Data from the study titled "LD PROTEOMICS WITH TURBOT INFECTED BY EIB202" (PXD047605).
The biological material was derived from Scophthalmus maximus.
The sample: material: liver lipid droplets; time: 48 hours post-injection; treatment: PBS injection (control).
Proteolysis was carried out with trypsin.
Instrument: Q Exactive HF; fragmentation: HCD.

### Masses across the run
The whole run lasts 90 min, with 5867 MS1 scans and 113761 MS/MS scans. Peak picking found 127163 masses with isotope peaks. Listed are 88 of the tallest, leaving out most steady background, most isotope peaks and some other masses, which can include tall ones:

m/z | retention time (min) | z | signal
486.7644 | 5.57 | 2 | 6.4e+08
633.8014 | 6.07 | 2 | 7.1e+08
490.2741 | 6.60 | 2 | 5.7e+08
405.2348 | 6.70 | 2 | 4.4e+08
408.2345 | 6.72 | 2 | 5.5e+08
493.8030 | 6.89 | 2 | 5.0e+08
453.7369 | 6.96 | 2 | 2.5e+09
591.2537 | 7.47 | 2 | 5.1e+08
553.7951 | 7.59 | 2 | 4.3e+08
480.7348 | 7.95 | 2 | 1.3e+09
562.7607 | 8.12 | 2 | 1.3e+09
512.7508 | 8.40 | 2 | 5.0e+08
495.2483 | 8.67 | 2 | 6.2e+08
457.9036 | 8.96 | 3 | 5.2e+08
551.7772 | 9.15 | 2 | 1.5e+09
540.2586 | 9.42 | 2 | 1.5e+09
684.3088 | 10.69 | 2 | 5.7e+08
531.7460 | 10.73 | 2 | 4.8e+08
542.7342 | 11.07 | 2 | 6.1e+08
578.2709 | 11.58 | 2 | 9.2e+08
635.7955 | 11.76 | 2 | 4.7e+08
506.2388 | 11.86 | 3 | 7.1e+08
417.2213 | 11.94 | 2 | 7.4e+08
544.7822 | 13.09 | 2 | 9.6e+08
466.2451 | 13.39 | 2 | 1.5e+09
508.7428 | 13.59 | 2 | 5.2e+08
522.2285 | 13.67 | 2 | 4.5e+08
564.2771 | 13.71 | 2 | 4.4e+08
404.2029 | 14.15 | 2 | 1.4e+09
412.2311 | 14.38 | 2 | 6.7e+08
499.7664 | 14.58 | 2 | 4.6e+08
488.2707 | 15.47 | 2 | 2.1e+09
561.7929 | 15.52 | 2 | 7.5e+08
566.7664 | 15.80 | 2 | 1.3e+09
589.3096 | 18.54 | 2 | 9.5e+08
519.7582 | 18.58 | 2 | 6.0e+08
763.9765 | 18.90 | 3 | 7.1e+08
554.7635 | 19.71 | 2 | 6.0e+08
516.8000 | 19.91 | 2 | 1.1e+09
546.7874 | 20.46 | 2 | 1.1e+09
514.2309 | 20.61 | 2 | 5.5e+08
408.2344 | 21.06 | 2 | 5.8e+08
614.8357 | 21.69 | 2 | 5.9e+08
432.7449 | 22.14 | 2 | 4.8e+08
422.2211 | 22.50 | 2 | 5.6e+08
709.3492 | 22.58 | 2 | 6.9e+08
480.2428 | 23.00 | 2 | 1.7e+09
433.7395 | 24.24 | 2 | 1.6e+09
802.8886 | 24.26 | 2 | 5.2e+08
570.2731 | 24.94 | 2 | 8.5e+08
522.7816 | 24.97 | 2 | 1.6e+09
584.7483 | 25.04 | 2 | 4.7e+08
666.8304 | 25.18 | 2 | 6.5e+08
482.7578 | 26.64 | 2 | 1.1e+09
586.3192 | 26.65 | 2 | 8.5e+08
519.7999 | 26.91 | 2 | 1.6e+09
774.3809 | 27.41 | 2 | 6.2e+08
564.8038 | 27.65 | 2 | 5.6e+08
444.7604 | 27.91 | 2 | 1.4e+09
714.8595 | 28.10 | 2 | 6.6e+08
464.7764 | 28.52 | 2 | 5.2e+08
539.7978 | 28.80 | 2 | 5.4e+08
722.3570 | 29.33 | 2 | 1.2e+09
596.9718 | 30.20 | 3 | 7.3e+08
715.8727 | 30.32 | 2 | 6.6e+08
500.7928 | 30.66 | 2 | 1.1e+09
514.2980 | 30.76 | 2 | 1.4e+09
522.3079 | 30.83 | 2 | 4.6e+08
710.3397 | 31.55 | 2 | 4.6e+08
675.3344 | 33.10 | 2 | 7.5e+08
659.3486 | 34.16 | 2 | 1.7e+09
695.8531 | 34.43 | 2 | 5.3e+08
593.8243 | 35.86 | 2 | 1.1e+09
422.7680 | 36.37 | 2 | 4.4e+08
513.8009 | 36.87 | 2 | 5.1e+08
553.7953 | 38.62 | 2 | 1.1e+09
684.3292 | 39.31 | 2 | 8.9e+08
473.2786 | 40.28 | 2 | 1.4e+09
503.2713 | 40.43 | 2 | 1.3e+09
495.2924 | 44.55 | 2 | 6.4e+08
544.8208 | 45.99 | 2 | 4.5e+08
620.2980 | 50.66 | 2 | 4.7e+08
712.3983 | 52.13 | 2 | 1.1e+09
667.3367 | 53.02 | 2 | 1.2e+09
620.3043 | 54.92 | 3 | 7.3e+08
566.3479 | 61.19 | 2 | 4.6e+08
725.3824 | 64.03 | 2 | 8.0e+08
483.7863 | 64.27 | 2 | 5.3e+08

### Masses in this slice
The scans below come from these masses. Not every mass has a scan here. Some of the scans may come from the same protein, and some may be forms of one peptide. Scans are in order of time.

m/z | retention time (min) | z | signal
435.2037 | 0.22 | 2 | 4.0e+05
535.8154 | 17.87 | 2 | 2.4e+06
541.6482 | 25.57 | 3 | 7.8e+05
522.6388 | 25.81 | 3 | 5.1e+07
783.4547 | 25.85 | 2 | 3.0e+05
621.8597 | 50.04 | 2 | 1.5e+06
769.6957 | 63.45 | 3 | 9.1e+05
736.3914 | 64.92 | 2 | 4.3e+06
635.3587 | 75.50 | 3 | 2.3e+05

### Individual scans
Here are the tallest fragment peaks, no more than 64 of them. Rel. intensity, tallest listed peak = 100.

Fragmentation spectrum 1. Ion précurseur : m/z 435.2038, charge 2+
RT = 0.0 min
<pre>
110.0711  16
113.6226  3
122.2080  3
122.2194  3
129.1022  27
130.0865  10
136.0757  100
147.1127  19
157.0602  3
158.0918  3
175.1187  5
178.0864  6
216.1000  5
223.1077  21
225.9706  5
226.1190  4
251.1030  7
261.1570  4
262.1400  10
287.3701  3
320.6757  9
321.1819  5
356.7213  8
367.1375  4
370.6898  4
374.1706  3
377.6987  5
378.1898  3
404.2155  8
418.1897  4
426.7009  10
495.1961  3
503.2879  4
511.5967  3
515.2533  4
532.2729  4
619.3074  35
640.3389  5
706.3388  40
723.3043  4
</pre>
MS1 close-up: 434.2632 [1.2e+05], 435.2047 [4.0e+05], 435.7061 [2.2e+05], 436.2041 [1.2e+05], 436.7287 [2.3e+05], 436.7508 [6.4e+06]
Ion assignments: 129.10 is y1-H2O; 130.09 is y1-NH3; 136.08 is Imm-Y; 147.11 is y1; 216.10 is internal-SQ; 223.11 is a2; 251.10 is b2; 262.14 is y2; 374.17 is internal-SSQA; 404.22 is y4; 515.25 is y5-NH3; 532.27 is y5; 619.31 is y6; 706.34 is y7; 723.30 is b7
Best candidate: YSSQAADK
ID confidence: 99%
From: Saccharopine dehydrogenase-like oxidoreductase (SMAX5B_012627, A0A2U9BDP2)

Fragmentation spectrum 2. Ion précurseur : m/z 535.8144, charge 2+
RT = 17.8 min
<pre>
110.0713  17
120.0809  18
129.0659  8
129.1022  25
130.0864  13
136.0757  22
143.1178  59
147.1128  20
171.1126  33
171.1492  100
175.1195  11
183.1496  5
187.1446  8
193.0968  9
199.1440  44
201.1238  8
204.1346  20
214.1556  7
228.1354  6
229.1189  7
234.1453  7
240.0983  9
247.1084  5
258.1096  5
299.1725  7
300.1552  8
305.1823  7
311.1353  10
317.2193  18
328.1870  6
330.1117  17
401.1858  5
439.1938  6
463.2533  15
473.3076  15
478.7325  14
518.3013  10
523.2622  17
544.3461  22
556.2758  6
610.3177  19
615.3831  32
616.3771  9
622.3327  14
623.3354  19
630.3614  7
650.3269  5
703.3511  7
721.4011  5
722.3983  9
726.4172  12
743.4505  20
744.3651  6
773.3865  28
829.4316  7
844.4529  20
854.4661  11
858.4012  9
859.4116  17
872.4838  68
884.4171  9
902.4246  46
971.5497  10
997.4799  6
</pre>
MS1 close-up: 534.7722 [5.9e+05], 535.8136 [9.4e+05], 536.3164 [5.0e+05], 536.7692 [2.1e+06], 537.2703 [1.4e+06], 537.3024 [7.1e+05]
Ion assignments: 129.10 is y1-H2O; 130.09 is y1-NH3; 147.11 is y1; 171.15 is a2; 199.14 is b2; 204.13 is y2; 228.14 is internal-AGV; 299.17 is internal-AAGV; 317.22 is y3; 328.19 is b3; 473.31 is y5; 544.35 is y6; 615.38 is y7; 726.42 is y8-NH3; 854.47 is y9-H2O; 872.48 is y9; 971.55 is y10
Best candidate: VVEQAAGVLGK
ID confidence: 99%
From: Saccharopine dehydrogenase-like oxidoreductase (SMAX5B_012627, A0A2U9BDP2)

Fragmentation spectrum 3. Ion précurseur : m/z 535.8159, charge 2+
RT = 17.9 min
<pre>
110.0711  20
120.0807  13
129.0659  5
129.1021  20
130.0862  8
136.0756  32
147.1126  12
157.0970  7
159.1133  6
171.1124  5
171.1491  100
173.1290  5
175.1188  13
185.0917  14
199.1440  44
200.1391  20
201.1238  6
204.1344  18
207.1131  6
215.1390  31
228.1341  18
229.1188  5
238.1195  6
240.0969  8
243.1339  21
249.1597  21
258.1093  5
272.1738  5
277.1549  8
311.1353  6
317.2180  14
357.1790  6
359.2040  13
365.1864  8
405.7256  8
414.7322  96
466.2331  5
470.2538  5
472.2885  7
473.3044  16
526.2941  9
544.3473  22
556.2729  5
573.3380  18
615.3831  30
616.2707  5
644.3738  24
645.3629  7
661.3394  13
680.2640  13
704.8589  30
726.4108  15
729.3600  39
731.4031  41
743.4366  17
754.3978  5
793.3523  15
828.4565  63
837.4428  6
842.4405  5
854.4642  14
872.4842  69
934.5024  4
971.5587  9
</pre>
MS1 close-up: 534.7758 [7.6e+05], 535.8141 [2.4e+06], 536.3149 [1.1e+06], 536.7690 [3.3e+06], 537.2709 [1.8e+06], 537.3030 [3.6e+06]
The same precursor as scan 2 and at about the same time. Shared peaks include that scan's y1, y2, y3, y5, y6, y7, y9 and y10.
Ion assignments: 129.10 is y1-H2O; 130.09 is y1-NH3; 147.11 is y1; 171.15 is a2; 199.14 is b2; 204.13 is y2; 228.13 is internal-AGV; 317.22 is y3; 357.18 is internal-VEQ; 473.30 is y5; 544.35 is y6; 615.38 is y7; 726.41 is y8-NH3; 743.44 is y8; 854.46 is y9-H2O; 872.48 is y9; 971.56 is y10
Best candidate: VVEQAAGVLGK
ID confidence: 99%
From: Saccharopine dehydrogenase-like oxidoreductase (SMAX5B_012627, A0A2U9BDP2)

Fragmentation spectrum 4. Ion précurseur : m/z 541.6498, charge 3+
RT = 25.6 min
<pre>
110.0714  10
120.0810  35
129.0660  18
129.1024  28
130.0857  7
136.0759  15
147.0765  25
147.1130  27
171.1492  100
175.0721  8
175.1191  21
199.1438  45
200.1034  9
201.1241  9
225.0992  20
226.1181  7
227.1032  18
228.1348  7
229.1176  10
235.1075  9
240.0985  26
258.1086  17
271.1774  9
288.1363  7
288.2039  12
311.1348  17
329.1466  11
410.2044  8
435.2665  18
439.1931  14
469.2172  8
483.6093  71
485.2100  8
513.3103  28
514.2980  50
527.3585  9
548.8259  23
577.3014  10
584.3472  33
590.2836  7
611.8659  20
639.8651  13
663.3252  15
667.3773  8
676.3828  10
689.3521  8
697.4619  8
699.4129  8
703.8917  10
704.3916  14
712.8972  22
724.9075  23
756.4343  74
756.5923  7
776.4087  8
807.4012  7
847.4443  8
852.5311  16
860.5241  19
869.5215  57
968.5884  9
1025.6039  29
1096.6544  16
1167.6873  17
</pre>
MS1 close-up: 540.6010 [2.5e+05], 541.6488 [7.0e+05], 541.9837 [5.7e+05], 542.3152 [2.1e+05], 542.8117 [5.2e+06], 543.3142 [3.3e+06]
Relative to scan 3, the neutral mass is about 552.31 Da heavier. Shared peaks include that scan's b2. Shifted by that mass: that scan's y1 to 699.41 (y5 here), y2 to 756.43 (y6 here), y3 to 869.52 (y7 here), y5 to 1025.60 (y9 here), y6 to 1096.65 (y10 here).
Ion assignments: 129.07 is internal-AG; 171.15 is a2; 175.12 is y1; 199.14 is b2; 200.10 is internal-QA; 201.12 is internal-VE-CO; 227.10 is internal-PE; 228.13 is internal-AGV; 229.12 is internal-VE; 240.10 is internal-EQ-H2O; 258.11 is internal-EQ; 271.18 is y2-NH3; 288.20 is y2; 311.13 is internal-EQA-H2O; 329.15 is internal-EQA; 435.27 is y7++; 513.31 is y9++; 514.30 is y4; 548.83 is y10++; 584.35 is y11++; 639.87 is y12-NH3++; 699.41 is y5; 703.89 is y13-H2O++; 704.39 is y13-NH3++; 712.90 is y13++; 724.91 is b14++; 756.43 is y6; 869.52 is y7; 968.59 is y8; 1025.60 is y9; 1096.65 is y10; 1167.69 is y11
Best candidate: VVEQAAGVLGK[+57.0215]PELR
ID confidence: 90%
From: Saccharopine dehydrogenase-like oxidoreductase (SMAX5B_012627, A0A2U9BDP2)

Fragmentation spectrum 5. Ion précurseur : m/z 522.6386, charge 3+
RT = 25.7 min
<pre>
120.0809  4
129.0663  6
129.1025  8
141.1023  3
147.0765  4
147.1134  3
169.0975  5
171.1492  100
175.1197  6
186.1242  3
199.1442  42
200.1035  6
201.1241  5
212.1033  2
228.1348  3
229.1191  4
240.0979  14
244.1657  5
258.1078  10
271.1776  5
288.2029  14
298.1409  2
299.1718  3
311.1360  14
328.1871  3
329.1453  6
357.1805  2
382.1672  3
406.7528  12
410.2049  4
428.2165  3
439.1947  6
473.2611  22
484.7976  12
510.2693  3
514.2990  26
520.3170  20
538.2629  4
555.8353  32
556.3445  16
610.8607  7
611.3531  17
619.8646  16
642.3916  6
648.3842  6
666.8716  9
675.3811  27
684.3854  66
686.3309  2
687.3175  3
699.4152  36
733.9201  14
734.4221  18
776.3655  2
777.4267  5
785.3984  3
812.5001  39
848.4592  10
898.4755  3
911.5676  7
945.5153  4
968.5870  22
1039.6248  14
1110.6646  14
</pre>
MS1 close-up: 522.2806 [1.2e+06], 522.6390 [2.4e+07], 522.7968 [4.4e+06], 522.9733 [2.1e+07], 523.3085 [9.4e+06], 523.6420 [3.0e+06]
Compared with scan 4, the neutral mass is about 57.03 Da lighter. The peaks in common include that scan's b2, y1, y2 and y4. Shifted by that mass, divided by the ion's charge: scan 4's y5 to 642.39, y6 to 699.42, y7 to 812.50, y7++ to 406.75, y8 to 911.57.
Ion assignments: 129.07 is internal-AG; 171.15 is a2; 175.12 is y1; 186.12 is internal-GK; 199.14 is b2; 200.10 is internal-QA; 201.12 is internal-VE-CO; 228.13 is internal-AGV; 229.12 is internal-VE; 240.10 is internal-EQ-H2O; 258.11 is internal-EQ; 271.18 is y2-NH3; 288.20 is y2; 299.17 is internal-AAGV; 311.14 is internal-EQA-H2O; 328.19 is b3; 329.15 is internal-EQA; 406.75 is y7++; 428.22 is internal-VEQA; 484.80 is y9++; 514.30 is y4; 520.32 is y10++; 555.84 is y11++; 610.86 is y12-H2O++; 611.35 is y12-NH3++; 619.86 is y12++; 642.39 is y5; 675.38 is y13-H2O++; 684.39 is y13++; 699.42 is y6; 733.92 is y14++; 734.42 is y14++ 13C; 812.50 is y7; 911.57 is y8; 968.59 is y9; 1039.62 is y10; 1110.66 is y11
Best candidate: VVEQAAGVLGKPELR
ID confidence: 99%
From: Saccharopine dehydrogenase-like oxidoreductase (SMAX5B_012627, A0A2U9BDP2)
Another precursor seems to contribute: VPAEFVVQR, 2+, precursor 522.80. Ions: 648.38 is y5; 777.43 is y6; 848.46 is y7; 945.52 is y8

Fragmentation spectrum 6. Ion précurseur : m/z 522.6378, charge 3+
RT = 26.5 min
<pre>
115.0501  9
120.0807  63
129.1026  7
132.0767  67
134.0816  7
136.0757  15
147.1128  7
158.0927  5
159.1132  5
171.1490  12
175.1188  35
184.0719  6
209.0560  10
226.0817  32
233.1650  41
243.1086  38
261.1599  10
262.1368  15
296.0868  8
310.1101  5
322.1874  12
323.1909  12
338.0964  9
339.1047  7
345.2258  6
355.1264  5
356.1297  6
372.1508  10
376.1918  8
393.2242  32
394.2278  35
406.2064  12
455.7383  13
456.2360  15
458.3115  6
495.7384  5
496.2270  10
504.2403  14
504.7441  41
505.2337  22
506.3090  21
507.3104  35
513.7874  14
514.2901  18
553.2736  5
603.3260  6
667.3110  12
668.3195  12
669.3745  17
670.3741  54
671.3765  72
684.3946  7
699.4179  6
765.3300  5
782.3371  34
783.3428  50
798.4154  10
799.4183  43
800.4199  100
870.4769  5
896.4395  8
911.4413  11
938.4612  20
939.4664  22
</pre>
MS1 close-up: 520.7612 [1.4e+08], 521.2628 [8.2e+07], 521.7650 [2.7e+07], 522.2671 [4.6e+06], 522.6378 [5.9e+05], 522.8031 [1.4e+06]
Same precursor as scan 5. Recurring here: scan 5's y1, y4, y6 and y13++.
Ion assignments: 158.09 is y1-NH3; 171.15 is a2; 175.12 is y1; 514.29 is y4; 684.39 is y13++; 699.42 is y6
Best candidate: VVEQAAGVLGKPELR
ID confidence: 90%
From: Saccharopine dehydrogenase-like oxidoreductase (SMAX5B_012627, A0A2U9BDP2)

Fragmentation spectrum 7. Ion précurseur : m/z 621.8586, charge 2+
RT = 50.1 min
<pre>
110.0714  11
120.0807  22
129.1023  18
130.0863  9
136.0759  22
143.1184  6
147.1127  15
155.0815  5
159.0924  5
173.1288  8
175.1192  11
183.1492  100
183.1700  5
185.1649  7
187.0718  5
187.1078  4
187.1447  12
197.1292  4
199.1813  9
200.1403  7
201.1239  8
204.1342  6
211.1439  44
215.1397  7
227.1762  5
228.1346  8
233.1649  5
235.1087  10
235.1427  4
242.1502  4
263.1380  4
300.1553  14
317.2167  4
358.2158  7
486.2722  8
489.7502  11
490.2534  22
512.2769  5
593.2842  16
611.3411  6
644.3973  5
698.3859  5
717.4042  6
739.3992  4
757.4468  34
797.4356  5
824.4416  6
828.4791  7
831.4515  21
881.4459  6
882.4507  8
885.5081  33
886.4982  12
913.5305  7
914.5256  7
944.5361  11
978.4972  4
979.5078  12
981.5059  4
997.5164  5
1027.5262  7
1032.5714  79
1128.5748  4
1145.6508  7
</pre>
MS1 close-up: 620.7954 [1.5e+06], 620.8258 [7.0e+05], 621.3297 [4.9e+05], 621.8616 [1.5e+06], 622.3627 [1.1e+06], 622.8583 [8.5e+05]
Ion assignments: 120.08 is Imm-F; 129.10 is y1-H2O; 130.09 is y1-NH3; 147.11 is y1; 183.15 is a2; 187.14 is internal-LT-CO; 197.13 is internal-LT-H2O; 211.14 is b2; 215.14 is internal-LT; 300.16 is internal-EAV; 317.22 is y3; 358.22 is b3; 486.27 is b5; 611.34 is internal-PLTEAV; 757.45 is y7; 828.48 is y8; 885.51 is y9; 979.51 is b10-H2O; 997.52 is b10; 1032.57 is y10; 1145.65 is y11
Best candidate: PIFGAPLTEAVK
ID confidence: 99%
From: RalA binding protein 1 (RALBP1, A0A6A4TG86)

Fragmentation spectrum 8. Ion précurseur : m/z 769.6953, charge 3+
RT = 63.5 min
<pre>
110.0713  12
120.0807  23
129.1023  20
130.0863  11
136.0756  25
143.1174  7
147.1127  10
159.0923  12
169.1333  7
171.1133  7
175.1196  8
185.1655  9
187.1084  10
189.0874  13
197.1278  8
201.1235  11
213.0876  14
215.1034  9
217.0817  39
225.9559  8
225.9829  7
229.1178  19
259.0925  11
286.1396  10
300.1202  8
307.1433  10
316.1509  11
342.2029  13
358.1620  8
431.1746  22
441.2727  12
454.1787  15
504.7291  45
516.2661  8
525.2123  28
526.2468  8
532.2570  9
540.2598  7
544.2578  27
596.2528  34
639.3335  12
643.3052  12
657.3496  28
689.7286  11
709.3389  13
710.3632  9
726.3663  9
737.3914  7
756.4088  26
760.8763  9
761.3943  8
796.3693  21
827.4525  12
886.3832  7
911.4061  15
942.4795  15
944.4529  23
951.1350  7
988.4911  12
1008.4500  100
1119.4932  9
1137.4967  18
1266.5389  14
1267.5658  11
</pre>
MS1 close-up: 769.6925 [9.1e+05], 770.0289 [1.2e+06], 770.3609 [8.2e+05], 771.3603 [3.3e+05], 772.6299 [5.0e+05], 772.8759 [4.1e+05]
Ion assignments: 129.10 is y1-H2O; 130.09 is y1-NH3; 143.12 is internal-VA-CO; 147.11 is y1; 171.11 is internal-VA; 187.11 is internal-VD-CO; 189.09 is a2; 201.12 is internal-SL; 213.09 is internal-PD; 215.10 is internal-VD; 217.08 is b2; 229.12 is internal-EV; 259.09 is internal-EE; 286.14 is internal-VAD; 300.12 is internal-PDS; 307.14 is y2; 316.15 is b3; 342.20 is internal-DIL; 358.16 is internal-VEE; 431.17 is b4; 441.27 is internal-VDIL; 454.18 is y3; 504.73 is y9++; 516.27 is a5; 525.21 is y4; 526.25 is b5-H2O; 532.26 is y5-CH4SO; 544.26 is b5; 596.25 is y5; 639.33 is b6-H2O; 657.35 is b6; 709.34 is y6; 756.41 is b7; 796.37 is y7; 827.45 is b8; 911.41 is y8; 942.48 is b9; 944.45 is y9-CH4SO; 1008.45 is y9; 1119.49 is y10-H2O; 1137.50 is y10; 1266.54 is y11
Best candidate: SEVDILVADVEEPDSLAAM[+15.9949]C[+57.0215]K
ID confidence: 99%
From: Saccharopine dehydrogenase-like oxidoreductase (SMAX5B_012627, A0A2U9BDP2)

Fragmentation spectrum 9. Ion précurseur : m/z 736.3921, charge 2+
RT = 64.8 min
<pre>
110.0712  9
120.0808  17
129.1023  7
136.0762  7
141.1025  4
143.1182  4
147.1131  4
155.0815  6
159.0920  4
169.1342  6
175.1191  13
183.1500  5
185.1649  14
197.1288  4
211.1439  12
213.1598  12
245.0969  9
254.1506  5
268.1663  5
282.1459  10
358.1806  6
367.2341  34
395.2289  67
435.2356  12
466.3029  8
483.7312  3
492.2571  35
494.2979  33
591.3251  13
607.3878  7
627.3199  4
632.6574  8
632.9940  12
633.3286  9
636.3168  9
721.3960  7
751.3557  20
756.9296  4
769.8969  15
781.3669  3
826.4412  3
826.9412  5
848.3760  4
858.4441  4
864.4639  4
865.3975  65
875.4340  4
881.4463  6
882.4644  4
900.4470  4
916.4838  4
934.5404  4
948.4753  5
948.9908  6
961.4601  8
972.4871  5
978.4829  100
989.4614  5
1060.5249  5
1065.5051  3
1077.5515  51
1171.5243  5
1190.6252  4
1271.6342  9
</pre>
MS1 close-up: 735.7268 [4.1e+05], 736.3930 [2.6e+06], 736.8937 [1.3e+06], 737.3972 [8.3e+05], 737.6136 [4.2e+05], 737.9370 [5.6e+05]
Ion assignments: 136.08 is Imm-Y; 155.08 is a2; 175.12 is y1; 185.16 is internal-VI-CO; 213.16 is internal-VI; 254.15 is a3; 282.15 is b3; 367.23 is a4; 395.23 is b4; 435.24 is y3; 466.30 is a5; 492.26 is y4; 494.30 is b5; 591.33 is y5; 607.39 is b6; 751.36 is y6; 848.38 is y7-NH3; 865.40 is y7; 961.46 is y8-NH3; 978.48 is y8; 1060.52 is y9-NH3; 1077.55 is y9; 1190.63 is y10
Best candidate: [-17.0265]-QAVIVLNC[+57.0215]VGPYR
ID confidence: 99%
From: Saccharopine dehydrogenase-like oxidoreductase (SMAX5B_012627, A0A2U9BDP2)

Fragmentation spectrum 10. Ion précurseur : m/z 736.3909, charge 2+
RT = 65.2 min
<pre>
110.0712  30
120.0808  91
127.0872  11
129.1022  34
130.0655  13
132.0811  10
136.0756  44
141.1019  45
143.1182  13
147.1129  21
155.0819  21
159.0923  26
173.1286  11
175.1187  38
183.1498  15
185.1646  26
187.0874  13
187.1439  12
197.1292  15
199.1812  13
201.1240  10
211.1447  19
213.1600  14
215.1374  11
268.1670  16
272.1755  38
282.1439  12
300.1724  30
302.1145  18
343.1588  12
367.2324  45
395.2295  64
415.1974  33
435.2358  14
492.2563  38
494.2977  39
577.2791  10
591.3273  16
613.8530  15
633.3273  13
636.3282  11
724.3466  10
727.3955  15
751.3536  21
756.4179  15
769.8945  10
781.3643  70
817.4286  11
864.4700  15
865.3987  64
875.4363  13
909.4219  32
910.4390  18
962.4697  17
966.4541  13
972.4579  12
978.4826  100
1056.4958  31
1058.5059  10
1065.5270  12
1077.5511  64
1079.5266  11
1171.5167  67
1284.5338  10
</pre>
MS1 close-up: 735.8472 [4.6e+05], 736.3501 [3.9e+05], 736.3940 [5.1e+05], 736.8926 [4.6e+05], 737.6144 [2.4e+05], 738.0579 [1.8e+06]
Same precursor as scan 9 and at about the same time. Shared peaks include that scan's y1, y3, y4, y5, y6, y7, y8 and y9.
Ion assignments: 136.08 is Imm-Y; 155.08 is a2; 175.12 is y1; 282.14 is b3; 367.23 is a4; 395.23 is b4; 435.24 is y3; 492.26 is y4; 494.30 is b5; 591.33 is y5; 751.35 is y6; 865.40 is y7; 978.48 is y8; 1077.55 is y9
Best candidate: [-17.0265]-QAVIVLNC[+57.0215]VGPYR
ID confidence: 99%
From: Saccharopine dehydrogenase-like oxidoreductase (SMAX5B_012627, A0A2U9BDP2)
Another precursor seems to contribute: LWDFQGFEC[+57.0215]IR, 2+, precursor 735.85. Ions: 300.17 is b2; 415.20 is b3; 577.28 is y4; 724.35 is y5; 781.36 is y6; 909.42 is y7; 1056.50 is y8; 1171.52 is y9

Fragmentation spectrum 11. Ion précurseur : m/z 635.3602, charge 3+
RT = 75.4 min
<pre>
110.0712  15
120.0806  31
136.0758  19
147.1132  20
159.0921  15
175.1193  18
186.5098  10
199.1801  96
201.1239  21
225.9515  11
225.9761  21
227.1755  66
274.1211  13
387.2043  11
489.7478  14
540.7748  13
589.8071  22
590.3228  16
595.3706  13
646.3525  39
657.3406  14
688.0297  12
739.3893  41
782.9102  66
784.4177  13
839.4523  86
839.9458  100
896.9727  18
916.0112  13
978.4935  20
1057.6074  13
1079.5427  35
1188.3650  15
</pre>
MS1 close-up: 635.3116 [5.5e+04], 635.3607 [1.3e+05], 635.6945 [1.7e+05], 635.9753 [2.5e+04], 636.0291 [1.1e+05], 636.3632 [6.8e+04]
Ion assignments: 110.07 is Imm-H; 159.09 is Imm-W; 175.12 is y1; 199.18 is a2; 201.12 is internal-LS; 227.18 is b2; 274.12 is internal-SW; 387.20 is internal-LSW; 489.75 is y8++; 589.81 is y10++; 595.37 is y5; 646.35 is y11++; 739.39 is y12++; 782.91 is y13++; 839.45 is y14++; 978.49 is y8; 1079.54 is y9
Best candidate: LLLSWLVTHMDHVIAR
ID confidence: 99%
From: RalA binding protein 1 (RALBP1, A0A6A4TG86)

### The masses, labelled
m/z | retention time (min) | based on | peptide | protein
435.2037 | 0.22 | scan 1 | YSSQAADK | Saccharopine dehydrogenase-like oxidoreductase (A0A2U9BDP2)
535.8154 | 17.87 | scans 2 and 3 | VVEQAAGVLGK | Saccharopine dehydrogenase-like oxidoreductase (A0A2U9BDP2)
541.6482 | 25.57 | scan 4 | VVEQAAGVLGK[+57.0215]PELR | Saccharopine dehydrogenase-like oxidoreductase (A0A2U9BDP2)
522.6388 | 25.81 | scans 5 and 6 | VVEQAAGVLGKPELR | Saccharopine dehydrogenase-like oxidoreductase (A0A2U9BDP2)
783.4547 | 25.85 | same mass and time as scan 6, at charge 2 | VVEQAAGVLGKPELR | Saccharopine dehydrogenase-like oxidoreductase (A0A2U9BDP2)
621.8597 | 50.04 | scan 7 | PIFGAPLTEAVK | RALBP1
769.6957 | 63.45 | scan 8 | SEVDILVADVEEPDSLAAM[+15.9949]C[+57.0215]K | Saccharopine dehydrogenase-like oxidoreductase (A0A2U9BDP2)
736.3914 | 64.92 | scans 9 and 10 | [-17.0265]-QAVIVLNC[+57.0215]VGPYR | Saccharopine dehydrogenase-like oxidoreductase (A0A2U9BDP2)
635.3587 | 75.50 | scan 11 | LLLSWLVTHMDHVIAR | RALBP1

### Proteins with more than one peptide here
- Scans 1, 2, 3, 4, 5, 6, 8, 9 and 10: 5 peptides of Saccharopine dehydrogenase-like oxidoreductase (SMAX5B_012627, A0A2U9BDP2). These scans cover residues 58-106 and 140-147 of its 427 residues.
- Scans 7 and 11: 2 peptides of RalA binding protein 1 (RALBP1, A0A6A4TG86). These scans cover residues 187-198 and 315-330 of its 670 residues.